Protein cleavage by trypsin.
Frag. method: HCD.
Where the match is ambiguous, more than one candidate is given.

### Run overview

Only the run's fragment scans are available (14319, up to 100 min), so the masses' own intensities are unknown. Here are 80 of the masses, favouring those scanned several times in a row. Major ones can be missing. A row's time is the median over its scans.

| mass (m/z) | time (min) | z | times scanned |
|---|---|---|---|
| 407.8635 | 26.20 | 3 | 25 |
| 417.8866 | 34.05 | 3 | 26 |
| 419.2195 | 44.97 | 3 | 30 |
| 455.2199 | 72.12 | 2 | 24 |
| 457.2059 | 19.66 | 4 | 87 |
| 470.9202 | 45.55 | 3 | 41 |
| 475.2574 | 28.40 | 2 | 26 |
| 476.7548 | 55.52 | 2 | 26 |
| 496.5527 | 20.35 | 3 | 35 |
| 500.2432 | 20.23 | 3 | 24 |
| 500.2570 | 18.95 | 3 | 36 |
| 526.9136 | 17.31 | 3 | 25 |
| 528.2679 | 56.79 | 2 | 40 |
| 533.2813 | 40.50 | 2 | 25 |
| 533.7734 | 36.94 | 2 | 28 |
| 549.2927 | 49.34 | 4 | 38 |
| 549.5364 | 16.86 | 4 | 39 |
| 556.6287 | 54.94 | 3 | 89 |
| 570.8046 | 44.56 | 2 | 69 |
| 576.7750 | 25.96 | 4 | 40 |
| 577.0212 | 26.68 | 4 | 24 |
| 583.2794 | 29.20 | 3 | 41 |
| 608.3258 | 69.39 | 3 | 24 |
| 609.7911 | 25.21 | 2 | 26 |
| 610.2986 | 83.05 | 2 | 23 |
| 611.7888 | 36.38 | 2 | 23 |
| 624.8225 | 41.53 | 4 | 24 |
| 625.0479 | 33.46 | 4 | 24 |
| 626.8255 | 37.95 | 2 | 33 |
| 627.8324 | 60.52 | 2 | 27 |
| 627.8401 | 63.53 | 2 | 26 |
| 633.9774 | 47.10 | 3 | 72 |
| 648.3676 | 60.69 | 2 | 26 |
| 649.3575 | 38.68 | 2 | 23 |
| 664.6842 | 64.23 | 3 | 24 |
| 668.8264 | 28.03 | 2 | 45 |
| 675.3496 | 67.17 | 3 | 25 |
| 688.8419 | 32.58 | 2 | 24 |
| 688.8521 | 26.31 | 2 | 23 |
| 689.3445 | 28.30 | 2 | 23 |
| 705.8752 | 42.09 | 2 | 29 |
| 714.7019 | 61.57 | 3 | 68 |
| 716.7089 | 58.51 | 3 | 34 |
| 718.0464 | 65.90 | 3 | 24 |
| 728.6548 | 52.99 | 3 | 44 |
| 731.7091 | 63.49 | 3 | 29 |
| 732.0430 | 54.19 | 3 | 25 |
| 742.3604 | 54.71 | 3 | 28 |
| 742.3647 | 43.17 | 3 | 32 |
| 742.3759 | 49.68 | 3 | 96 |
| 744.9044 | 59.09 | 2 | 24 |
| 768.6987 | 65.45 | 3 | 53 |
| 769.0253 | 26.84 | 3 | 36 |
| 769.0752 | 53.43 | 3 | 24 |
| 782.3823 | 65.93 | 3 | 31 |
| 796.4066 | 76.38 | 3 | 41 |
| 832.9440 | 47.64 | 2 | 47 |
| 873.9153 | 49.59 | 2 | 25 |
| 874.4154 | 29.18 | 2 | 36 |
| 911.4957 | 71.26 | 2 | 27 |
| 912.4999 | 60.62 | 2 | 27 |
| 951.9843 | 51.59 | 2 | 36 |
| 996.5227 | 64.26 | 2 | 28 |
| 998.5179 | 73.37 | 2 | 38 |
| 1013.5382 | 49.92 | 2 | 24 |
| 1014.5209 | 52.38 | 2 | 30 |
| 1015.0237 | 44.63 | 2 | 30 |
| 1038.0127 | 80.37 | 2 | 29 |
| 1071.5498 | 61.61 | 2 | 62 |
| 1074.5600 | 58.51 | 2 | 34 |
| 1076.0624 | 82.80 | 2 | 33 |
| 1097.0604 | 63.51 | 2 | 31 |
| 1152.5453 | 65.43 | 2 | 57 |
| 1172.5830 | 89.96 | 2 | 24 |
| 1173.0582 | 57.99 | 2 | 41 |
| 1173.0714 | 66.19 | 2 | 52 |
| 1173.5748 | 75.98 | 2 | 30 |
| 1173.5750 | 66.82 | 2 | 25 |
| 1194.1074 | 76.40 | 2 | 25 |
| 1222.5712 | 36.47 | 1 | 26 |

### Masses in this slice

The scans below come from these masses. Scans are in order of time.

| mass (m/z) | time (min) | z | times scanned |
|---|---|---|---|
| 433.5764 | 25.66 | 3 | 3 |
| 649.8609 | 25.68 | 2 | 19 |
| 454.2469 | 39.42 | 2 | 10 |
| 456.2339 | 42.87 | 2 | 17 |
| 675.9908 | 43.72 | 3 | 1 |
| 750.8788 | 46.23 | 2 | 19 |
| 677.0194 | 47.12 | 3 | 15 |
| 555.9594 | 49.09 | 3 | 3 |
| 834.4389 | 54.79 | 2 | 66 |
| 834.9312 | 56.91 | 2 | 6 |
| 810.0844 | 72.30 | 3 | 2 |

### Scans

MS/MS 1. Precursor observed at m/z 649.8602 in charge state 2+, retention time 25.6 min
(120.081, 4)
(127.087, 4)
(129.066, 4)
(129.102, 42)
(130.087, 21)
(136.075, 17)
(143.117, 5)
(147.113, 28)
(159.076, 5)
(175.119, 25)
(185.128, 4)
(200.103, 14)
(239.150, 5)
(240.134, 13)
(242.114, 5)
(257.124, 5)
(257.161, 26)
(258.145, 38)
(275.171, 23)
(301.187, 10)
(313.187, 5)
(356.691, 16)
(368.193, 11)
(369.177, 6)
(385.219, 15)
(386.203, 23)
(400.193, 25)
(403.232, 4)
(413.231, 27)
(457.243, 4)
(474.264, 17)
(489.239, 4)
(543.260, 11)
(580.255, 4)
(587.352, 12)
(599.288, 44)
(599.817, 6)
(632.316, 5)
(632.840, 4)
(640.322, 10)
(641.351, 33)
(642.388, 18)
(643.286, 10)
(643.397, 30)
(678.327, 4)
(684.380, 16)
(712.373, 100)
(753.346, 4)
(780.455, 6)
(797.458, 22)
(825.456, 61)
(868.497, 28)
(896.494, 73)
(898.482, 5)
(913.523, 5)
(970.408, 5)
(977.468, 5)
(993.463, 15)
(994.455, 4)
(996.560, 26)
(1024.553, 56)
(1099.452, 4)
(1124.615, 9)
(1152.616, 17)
Sequence: (+57.02)-RADAGAILAQQK
Assignment confidence: 55%
Competing matches: RAD(+57.02)AGAILAQQK (20%); something unlisted (25%)
Positional isomers that this scan does not fully resolve.
Matched peaks, taking the likeliest candidate:
internal AG 129.066
y1-H2O 129.102
y1-NH3 130.087
y1 147.113
internal AI 185.128
internal AQ 200.103
internal QQ 257.124
y2-H2O 257.161
y2-NH3 258.145
y2 275.171
internal LAQ 313.187
b7++ 356.691
y3-H2O 385.219
y3-NH3 386.203
b3 400.193
y3 403.232
b8++ 413.231
y4-NH3 457.243
y4 474.264
y5 587.352
b6 599.288
p-NH3++ 641.351
a7 684.380
b7 712.373
a8 797.458
b8 825.456
a9 868.497
b9 896.494
a10 996.560
b10 1024.553
a11 1124.615
b11 1152.616

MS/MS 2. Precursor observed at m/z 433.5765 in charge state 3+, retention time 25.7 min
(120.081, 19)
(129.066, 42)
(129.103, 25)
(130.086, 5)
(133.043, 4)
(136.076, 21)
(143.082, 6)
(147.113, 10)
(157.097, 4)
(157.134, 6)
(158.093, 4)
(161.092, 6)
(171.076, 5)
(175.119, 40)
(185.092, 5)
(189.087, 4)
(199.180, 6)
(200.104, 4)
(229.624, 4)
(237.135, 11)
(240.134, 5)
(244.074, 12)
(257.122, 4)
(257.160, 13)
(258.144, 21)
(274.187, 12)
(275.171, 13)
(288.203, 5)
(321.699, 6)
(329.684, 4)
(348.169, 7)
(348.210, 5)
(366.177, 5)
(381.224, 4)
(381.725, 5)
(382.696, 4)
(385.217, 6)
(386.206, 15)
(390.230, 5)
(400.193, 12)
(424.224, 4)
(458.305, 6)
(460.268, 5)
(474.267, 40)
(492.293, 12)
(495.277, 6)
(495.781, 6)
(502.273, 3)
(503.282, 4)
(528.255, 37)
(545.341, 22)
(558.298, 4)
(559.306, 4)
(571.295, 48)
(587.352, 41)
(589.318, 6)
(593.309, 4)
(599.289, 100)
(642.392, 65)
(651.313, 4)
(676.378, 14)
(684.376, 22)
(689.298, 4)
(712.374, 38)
Sequence: (+57.02)-RADAGAILAQQK
Assignment confidence: 65%
Competing matches: RAD(+57.02)AGAILAQQK (5%); something unlisted (30%)
Positional isomers that this scan does not fully resolve.
Matched peaks, taking the likeliest candidate:
y1-H2O 129.103
y1-NH3 130.086
y1 147.113
internal AGA 200.104
y2-H2O 257.160
y2-NH3 258.144
y2 275.171
y3-H2O 385.217
y3-NH3 386.206
b3 400.193
y4 474.267
b5 528.255
a6 571.295
y5 587.352
b6 599.289
a7 684.376
b7 712.374

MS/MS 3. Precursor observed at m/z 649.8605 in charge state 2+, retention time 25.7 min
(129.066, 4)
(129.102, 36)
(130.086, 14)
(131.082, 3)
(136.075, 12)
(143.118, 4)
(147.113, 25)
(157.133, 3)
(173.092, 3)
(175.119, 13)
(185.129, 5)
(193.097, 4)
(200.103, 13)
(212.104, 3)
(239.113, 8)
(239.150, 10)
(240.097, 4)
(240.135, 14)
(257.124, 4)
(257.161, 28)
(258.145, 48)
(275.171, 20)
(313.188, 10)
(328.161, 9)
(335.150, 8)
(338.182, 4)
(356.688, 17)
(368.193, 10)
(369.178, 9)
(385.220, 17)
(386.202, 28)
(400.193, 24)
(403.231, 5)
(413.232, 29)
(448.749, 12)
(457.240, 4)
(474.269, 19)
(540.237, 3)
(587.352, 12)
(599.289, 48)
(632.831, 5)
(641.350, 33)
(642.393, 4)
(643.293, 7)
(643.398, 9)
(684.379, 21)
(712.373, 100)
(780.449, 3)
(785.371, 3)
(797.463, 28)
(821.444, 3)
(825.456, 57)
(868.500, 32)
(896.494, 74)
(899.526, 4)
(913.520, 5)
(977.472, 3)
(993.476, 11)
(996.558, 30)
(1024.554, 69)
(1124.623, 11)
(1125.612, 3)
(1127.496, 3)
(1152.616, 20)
Sequence: (+57.02)-RADAGAILAQQK
Assignment confidence: 45%
Competing matches: RAD(+57.02)AGAILAQQK (20%); something unlisted (35%)
Positional isomers that this scan does not fully resolve.
Matched peaks, taking the likeliest candidate:
internal AG 129.066
y1-H2O 129.102
y1-NH3 130.086
y1 147.113
internal AI-CO 157.133
internal AI 185.129
internal AQ 200.103
internal QQ 257.124
y2-H2O 257.161
y2-NH3 258.145
y2 275.171
internal LAQ 313.188
internal AQQ 328.161
b7++ 356.688
y3-H2O 385.220
y3-NH3 386.202
b3 400.193
y3 403.231
b8++ 413.232
b9++ 448.749
y4-NH3 457.240
y4 474.269
y5 587.352
b6 599.289
p-NH3++ 641.350
a7 684.379
b7 712.373
a8 797.463
b8 825.456
a9 868.500
b9 896.494
y9 899.526
a10 996.558
b10 1024.554
a11 1124.623
b11 1152.616

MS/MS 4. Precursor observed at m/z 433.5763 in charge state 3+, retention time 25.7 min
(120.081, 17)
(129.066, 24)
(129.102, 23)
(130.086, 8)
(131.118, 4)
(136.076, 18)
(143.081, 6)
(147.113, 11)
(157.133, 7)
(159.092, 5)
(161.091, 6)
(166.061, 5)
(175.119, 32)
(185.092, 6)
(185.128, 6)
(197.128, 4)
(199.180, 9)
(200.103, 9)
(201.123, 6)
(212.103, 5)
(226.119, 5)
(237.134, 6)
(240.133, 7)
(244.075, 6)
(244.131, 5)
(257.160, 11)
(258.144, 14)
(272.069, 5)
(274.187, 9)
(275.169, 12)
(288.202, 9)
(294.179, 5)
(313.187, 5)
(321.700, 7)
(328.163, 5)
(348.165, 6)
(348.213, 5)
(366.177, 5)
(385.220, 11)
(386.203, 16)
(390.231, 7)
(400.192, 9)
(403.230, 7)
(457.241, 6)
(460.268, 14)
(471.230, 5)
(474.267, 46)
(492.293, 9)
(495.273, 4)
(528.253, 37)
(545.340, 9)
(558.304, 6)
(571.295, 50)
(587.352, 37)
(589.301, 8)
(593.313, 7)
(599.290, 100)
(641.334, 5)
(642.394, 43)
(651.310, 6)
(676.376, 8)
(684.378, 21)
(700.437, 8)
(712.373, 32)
Sequence: (+57.02)-RADAGAILAQQK
Assignment confidence: 65%
Competing matches: RAD(+57.02)AGAILAQQK (5%); something unlisted (30%)
Positional isomers that this scan does not fully resolve.
Matched peaks, taking the likeliest candidate:
internal AG 129.066
y1-H2O 129.102
y1-NH3 130.086
y1 147.113
internal AI-CO 157.133
internal AI 185.128
internal AQ 200.103
y2-H2O 257.160
y2-NH3 258.144
y2 275.169
y5++ 294.179
internal LAQ 313.187
internal AQQ 328.163
y3-H2O 385.220
y3-NH3 386.203
b3 400.192
y3 403.230
y4-NH3 457.241
b4 471.230
y4 474.267
b5 528.253
a6 571.295
y5 587.352
b6 599.290
a7 684.378
y6 700.437
b7 712.373

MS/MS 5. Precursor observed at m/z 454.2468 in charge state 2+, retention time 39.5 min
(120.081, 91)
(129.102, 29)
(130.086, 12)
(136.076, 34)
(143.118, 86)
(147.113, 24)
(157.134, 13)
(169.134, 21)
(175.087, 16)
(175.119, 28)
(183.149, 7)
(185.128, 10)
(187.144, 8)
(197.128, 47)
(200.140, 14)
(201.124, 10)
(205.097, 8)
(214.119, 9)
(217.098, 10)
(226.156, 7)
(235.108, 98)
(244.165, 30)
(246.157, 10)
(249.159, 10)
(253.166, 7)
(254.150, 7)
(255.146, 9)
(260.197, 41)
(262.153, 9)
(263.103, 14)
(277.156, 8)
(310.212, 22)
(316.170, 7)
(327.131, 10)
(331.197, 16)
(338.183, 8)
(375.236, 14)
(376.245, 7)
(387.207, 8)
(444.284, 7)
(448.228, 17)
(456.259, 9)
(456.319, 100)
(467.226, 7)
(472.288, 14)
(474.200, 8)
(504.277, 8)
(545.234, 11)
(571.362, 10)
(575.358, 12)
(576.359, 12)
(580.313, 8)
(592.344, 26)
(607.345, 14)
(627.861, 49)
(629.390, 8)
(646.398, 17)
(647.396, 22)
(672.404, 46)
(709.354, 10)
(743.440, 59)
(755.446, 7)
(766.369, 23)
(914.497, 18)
Sequence: no confident match

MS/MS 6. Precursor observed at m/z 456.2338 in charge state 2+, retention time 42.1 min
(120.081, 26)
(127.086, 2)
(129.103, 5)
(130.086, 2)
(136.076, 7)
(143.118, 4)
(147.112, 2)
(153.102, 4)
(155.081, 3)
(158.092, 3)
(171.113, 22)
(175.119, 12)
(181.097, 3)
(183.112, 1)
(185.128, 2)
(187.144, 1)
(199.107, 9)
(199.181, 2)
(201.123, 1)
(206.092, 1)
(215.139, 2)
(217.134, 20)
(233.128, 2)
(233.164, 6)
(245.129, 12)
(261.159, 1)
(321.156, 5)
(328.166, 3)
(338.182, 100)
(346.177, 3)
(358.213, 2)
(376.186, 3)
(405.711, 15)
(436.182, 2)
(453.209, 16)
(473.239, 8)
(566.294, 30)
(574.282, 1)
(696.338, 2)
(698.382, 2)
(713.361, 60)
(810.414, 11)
Sequence: TPFLDYR
Assignment confidence: 99%
Matched peaks:
imm F 120.081
imm Y 136.076
y1-NH3 158.092
a2 171.113
y1 175.119
b2-H2O 181.097
b2 199.107
internal PF-CO 217.134
internal FL-CO 233.164
internal PF 245.129
internal FL 261.159
y2-NH3 321.156
b3-H2O 328.166
y2 338.182
b3 346.177
internal PFL 358.213
internal FLD 376.186
y6++ 405.711
y3-NH3 436.182
y3 453.209
internal PFLD 473.239
y4 566.294
b5 574.282
y5-NH3 696.338
y5 713.361
y6 810.414

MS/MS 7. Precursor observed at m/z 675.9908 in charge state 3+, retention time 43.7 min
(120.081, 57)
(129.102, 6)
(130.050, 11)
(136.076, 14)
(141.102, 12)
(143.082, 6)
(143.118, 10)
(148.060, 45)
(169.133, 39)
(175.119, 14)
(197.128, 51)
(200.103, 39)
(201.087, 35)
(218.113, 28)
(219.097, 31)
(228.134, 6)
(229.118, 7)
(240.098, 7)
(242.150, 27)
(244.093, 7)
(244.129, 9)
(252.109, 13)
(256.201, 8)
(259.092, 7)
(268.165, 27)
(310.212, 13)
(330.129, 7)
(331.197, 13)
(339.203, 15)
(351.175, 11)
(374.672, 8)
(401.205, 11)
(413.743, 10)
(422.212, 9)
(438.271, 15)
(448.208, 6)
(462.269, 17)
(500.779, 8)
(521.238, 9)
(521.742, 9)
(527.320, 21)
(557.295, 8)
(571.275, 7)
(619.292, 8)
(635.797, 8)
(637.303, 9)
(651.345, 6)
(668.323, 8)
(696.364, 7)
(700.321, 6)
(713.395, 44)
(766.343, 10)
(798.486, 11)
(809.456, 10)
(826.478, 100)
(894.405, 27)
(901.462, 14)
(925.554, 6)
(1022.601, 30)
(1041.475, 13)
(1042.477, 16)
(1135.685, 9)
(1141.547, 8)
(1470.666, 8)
Sequence: NHVAGGTEQFVEEAPVAAAE
Assignment confidence: 90%
Matched peaks:
imm F 120.081
y1-H2O 130.050
y1 148.060
y2-H2O 201.087
y2 219.097
internal VAG 228.134
internal VAA 242.150
b2 252.109
internal APV 268.165
internal EEA 330.129
internal APVA 339.203
b3 351.175
b8-H2O++ 374.672
b4 422.212
b10++ 521.238
b10++ 13C 521.742
y6 557.295
b7-H2O 619.292
b7 637.303
b8 766.343
b9 894.405
b10 1041.475
b10 13C 1042.477

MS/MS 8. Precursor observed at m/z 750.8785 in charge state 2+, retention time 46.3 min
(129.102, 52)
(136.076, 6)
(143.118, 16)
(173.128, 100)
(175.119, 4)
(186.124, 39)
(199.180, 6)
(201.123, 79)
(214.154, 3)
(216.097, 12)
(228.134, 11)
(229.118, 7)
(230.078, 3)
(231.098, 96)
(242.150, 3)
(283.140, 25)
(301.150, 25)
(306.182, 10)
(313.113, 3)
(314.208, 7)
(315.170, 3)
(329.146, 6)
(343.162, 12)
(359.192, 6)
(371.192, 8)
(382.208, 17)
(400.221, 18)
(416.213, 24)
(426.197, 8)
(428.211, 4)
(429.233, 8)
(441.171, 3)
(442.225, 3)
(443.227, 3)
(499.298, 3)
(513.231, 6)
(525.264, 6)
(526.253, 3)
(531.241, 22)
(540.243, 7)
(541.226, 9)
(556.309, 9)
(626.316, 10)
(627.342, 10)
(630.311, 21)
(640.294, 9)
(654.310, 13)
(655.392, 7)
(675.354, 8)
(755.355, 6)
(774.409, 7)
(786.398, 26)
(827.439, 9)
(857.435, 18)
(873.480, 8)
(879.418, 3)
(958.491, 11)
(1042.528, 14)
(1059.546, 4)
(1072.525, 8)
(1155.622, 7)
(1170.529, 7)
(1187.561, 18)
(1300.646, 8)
Sequence: SLLDNTAGVVDGKPD
Assignment confidence: 99%
Matched peaks:
a2 173.128
internal GK 186.124
b2 201.123
internal NT 216.097
internal AGV 228.134
internal LD 229.118
internal DN 230.078
y2 231.098
internal DGK 301.150
b3 314.208
internal LDN 343.162
y3 359.192
internal GVVD 371.192
internal VDGK 400.221
y4 416.213
b4 429.233
y5-H2O 513.231
b5-H2O 525.264
b5-NH3 526.253
y5 531.241
b6-H2O 626.316
y6 630.311
b14-H2O++ 675.354
b8-NH3 755.355
y8 786.398
y9 857.435
y10 958.491
y11 1072.525
y12-NH3 1170.529
y12 1187.561
y13 1300.646

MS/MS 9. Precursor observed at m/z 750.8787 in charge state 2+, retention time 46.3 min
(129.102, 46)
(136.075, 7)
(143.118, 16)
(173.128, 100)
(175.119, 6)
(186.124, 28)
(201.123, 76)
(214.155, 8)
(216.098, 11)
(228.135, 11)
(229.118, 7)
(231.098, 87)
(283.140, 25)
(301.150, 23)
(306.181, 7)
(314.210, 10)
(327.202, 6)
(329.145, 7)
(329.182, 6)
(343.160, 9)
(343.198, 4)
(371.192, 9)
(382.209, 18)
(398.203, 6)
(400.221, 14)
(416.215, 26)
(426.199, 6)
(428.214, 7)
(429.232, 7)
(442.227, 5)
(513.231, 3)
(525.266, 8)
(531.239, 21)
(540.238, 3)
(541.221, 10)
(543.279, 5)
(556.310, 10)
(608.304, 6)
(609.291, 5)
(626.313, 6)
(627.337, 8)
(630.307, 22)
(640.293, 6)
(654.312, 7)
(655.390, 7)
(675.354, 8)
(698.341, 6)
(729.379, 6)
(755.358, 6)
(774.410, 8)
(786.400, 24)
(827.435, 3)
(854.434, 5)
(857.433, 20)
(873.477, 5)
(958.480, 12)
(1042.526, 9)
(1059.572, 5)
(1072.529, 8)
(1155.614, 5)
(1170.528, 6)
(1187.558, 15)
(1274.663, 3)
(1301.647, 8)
The same precursor as scan 8 and at about the same time. The peaks in common include scan 8's y4, y5, y6, y8, y9, y10, y11 and y12.
Sequence: SLLDNTAGVVDGKPD
Assignment confidence: 99%
Matched peaks:
a2 173.128
internal GK 186.124
b2 201.123
internal NT 216.098
internal AGV 228.135
internal LD 229.118
y2 231.098
internal DGK 301.150
b3 314.210
internal AGVV 327.202
internal TAGV 329.182
internal LDN 343.160
internal GVVD 371.192
y4-H2O 398.203
internal VDGK 400.221
y4 416.215
b4 429.232
y5-H2O 513.231
b5-H2O 525.266
y5 531.239
b5 543.279
b6-H2O 626.313
y6 630.307
b14-H2O++ 675.354
b7-NH3 698.341
y7 729.379
b8-NH3 755.358
y8 786.400
b9-NH3 854.434
y9 857.433
y10 958.480
y11 1072.529
y12-NH3 1170.528
y12 1187.558

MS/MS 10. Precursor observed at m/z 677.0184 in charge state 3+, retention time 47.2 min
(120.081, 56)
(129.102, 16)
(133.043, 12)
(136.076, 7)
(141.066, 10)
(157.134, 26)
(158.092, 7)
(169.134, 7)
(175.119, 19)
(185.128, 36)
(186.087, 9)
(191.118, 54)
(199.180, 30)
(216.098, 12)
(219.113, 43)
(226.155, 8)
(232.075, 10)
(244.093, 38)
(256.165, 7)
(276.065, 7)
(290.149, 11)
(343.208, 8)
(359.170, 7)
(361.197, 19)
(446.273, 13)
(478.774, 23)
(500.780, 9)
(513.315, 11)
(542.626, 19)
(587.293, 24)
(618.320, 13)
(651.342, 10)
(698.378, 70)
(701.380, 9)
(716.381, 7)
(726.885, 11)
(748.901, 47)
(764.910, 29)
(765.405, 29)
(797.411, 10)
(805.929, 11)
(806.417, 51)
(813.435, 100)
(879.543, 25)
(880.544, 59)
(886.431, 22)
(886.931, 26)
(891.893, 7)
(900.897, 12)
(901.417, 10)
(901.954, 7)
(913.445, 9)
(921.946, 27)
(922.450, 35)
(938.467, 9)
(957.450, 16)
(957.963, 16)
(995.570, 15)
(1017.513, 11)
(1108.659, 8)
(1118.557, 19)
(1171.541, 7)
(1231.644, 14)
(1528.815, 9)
Sequence: AFANPPSILTSTNKPEWR
Assignment confidence: 99%
Matched peaks:
imm F 120.081
y1-NH3 158.092
y1 175.119
a2 191.118
b2 219.113
b3 290.149
y2 361.197
y4 587.293
y12++ 716.381
y13++ 764.910
y13++ 13C 765.405
y14++ 813.435
y7-NH3 913.445
y8 1017.513
y9 1118.557
y10 1231.644
y13 1528.815

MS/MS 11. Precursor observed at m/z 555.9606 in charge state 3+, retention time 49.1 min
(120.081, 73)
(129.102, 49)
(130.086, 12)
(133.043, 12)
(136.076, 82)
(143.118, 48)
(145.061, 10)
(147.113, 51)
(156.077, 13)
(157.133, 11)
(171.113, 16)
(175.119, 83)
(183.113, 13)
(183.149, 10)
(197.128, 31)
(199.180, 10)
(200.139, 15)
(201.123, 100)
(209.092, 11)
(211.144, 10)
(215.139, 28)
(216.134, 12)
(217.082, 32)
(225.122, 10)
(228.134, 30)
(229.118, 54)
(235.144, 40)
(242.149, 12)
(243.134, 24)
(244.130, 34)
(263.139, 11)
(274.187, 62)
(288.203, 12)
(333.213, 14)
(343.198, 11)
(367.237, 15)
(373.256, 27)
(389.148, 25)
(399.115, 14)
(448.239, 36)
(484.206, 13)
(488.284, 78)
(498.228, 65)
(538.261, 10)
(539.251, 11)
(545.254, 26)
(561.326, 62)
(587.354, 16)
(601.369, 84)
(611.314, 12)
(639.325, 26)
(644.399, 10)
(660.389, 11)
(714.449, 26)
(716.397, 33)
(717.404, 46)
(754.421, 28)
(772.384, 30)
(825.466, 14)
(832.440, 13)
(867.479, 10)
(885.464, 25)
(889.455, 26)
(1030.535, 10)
Sequence: VYSGVLASGDGVIN(+0.98)SVK
Assignment confidence: 99%
Matched peaks:
y1-H2O 129.102
y1-NH3 130.086
imm Y 136.076
y1 147.113
a2 235.144
internal SGV 244.130
b2 263.139
y3 333.213
y4 448.239
y5 561.326
y6 660.389
y7 717.404
y8 832.440
y9 889.455

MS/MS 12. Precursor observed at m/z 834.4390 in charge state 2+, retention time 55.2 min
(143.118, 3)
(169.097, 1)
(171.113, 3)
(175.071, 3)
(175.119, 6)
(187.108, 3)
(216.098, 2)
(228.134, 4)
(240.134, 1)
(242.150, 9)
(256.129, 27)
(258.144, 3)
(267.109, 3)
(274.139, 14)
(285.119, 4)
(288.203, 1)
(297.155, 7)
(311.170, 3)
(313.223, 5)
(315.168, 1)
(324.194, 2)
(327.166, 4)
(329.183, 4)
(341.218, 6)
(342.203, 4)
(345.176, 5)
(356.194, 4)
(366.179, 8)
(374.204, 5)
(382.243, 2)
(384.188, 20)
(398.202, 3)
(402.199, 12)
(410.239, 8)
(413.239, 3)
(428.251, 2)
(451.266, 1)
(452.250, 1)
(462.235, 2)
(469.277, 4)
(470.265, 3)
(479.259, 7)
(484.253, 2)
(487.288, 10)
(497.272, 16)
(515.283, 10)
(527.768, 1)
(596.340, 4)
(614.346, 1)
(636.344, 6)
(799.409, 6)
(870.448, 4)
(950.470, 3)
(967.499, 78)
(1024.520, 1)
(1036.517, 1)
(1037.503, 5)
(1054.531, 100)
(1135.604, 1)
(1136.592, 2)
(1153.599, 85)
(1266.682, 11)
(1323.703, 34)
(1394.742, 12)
Sequence: SSVAGIVSPAYSNFIR
Assignment confidence: 99%
Matched peaks:
internal VA-CO 143.118
internal PA 169.097
internal VA 171.113
b2 175.071
y1 175.119
internal SV 187.108
internal VAG 228.134
internal SVA-H2O 240.134
internal AGI 242.150
b3-H2O 256.129
internal SVA 258.144
b3 274.139
y2 288.203
internal SVAG 315.168
b4-H2O 327.166
internal VAGI 341.218
b4 345.176
a5 374.204
b5-H2O 384.188
b5 402.199
internal SNFI 462.235
y8++ 484.253
a6 487.288
b6-H2O 497.272
b6 515.283
y9++ 527.768
b7-H2O 596.340
b7 614.346
y5 636.344
y6 799.409
y7 870.448
y8-NH3 950.470
y8 967.499
y9-H2O 1036.517
y9-NH3 1037.503
y9 1054.531
y10 1153.599
y11 1266.682
y12 1323.703
y13 1394.742

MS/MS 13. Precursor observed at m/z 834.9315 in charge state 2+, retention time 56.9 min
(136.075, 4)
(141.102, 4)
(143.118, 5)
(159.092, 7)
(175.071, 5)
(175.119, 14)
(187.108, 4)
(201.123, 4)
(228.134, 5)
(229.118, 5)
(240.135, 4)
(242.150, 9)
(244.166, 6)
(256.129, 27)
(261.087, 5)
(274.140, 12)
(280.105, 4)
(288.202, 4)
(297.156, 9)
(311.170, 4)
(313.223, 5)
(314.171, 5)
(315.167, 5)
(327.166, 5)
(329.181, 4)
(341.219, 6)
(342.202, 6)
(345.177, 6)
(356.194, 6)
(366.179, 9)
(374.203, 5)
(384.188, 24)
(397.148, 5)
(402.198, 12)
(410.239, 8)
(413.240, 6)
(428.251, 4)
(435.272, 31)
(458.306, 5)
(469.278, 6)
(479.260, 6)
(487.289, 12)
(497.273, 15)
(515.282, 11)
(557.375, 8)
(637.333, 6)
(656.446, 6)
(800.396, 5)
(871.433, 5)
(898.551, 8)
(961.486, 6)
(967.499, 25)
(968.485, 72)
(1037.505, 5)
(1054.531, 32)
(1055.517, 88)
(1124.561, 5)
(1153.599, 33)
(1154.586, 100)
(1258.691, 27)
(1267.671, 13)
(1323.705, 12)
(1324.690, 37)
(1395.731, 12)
Relative to scan 12, this peptide measures about 0.99 Da heavier. Recurring here: that scan's b2, b3, b4, b5, b6, y1 and y2. Moved by the same mass: that scan's y5 to 637.333, y6 to 800.396, y7 to 871.433, y8 to 968.485, y9 to 1055.517.
Sequence: SSVAGIVSPAYSN(+0.98)FIR
Assignment confidence: 98%
Matched peaks:
imm Y 136.075
b2 175.071
y1 175.119
internal SV 187.108
internal VAG 228.134
internal AGI 242.150
b3-H2O 256.129
b3 274.140
y2 288.202
internal SVAG 315.167
b4-H2O 327.166
internal VAGI 341.219
b4 345.177
a5 374.203
b5-H2O 384.188
b5 402.198
y3 435.272
a6 487.289
b6-H2O 497.273
b6 515.282
y5 637.333
y6 800.396
y7 871.433
y8 968.485
y9-H2O 1037.505
y9 1055.517
y10 1154.586
y11 1267.671
y12 1324.690
y13 1395.731

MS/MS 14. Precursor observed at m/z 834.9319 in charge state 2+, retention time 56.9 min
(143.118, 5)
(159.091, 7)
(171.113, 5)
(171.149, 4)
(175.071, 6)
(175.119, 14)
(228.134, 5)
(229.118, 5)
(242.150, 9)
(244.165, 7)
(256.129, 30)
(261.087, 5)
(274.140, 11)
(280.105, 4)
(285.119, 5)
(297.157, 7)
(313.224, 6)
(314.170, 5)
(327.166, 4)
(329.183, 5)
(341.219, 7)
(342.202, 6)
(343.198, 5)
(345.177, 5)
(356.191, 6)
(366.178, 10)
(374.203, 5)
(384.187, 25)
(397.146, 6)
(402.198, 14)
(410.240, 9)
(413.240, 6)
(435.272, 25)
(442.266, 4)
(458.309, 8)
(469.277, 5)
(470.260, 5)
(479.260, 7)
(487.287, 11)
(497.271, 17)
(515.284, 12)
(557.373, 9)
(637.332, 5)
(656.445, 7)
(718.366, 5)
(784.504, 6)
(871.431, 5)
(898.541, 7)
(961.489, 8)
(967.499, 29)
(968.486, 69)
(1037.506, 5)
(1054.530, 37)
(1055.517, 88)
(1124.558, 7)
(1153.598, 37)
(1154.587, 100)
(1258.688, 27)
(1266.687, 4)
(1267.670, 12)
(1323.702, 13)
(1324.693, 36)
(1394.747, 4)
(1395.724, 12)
Same precursor as scan 13 and at about the same time. Shared peaks include scan 13's y5, y7, y8, y9, y10, y11, y12 and y13.
Sequence: SSVAGIVSPAYSN(+0.98)FIR
Assignment confidence: 98%
Matched peaks:
internal VA-CO 143.118
internal VA 171.113
b2 175.071
y1 175.119
internal VAG 228.134
internal AGI 242.150
b3-H2O 256.129
b3 274.140
b4-H2O 327.166
internal VAGI 341.219
b4 345.177
a5 374.203
b5-H2O 384.187
b5 402.198
y3 435.272
a6 487.287
b6-H2O 497.271
b6 515.284
y5 637.332
y7 871.431
y8 968.486
y9-H2O 1037.506
y9 1055.517
y10 1154.587
y11 1267.670
y12 1324.693
y13 1395.724

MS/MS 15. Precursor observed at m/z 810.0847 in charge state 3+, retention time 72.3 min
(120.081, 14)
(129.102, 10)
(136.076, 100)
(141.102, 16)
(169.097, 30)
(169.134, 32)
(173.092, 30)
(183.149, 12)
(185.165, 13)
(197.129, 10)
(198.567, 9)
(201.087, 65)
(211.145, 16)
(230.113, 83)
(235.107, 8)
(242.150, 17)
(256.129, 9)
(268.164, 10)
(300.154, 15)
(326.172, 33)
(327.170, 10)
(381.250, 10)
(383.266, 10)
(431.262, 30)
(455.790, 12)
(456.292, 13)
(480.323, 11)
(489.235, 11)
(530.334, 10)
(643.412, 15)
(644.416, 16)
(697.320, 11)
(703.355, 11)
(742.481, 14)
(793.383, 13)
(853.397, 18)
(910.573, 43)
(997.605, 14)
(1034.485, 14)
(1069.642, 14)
Sequence: AEVFDFPVEYYASPAVIVVNAK
Assignment confidence: 90%
Matched peaks:
imm F 120.081
y1-H2O 129.102
imm Y 136.076
internal PA-CO 141.102
internal PA 169.097
internal PV-CO 169.134
a2 173.092
internal PV 197.129
b2 201.087
internal YA 235.107
internal ASP 256.129
internal PAV 268.164
b3 300.154
internal PVE 326.172
internal PAVI 381.250
internal AVIV 383.266
y4 431.262
y9++ 455.790
y9++ 13C 456.292
internal PVEY 489.235
y5 530.334
y6 643.412
y7 742.481
y9 910.573
y10 997.605
b9 1034.485

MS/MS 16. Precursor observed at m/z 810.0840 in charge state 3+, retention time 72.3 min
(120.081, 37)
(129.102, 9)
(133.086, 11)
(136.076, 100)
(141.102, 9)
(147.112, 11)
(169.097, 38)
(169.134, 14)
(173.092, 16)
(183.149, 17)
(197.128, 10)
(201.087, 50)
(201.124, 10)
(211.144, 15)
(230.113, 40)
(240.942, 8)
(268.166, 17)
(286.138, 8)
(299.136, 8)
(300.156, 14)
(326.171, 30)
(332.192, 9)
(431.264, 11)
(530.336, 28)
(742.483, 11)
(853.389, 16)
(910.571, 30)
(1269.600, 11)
The same precursor as scan 15 and at about the same time. The peaks in common include scan 15's b2, b3, y4, y5, y7 and y9.
Sequence: AEVFDFPVEYYASPAVIVVNAK
Assignment confidence: 90%
Matched peaks:
imm F 120.081
y1-H2O 129.102
imm Y 136.076
internal PA-CO 141.102
y1 147.112
internal PA 169.097
internal PV-CO 169.134
a2 173.092
internal PV 197.128
b2 201.087
y2-NH3 201.124
internal PAV 268.166
b3 300.156
internal PVE 326.171
y3 332.192
y4 431.264
y5 530.336
y7 742.483
y9 910.571

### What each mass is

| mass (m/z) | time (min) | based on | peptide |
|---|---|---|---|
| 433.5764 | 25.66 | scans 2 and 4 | (+57.02)-RADAGAILAQQK (uncertain) |
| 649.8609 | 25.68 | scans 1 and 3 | (+57.02)-RADAGAILAQQK (uncertain) |
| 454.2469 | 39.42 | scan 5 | unknown |
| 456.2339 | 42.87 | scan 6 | TPFLDYR |
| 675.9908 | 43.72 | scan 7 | NHVAGGTEQFVEEAPVAAAE |
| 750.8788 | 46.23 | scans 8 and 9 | SLLDNTAGVVDGKPD |
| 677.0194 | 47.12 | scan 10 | AFANPPSILTSTNKPEWR |
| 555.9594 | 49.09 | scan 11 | VYSGVLASGDGVIN(+0.98)SVK |
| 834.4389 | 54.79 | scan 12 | SSVAGIVSPAYSNFIR |
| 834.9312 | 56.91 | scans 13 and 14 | SSVAGIVSPAYSN(+0.98)FIR |
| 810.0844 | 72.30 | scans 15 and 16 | AEVFDFPVEYYASPAVIVVNAK |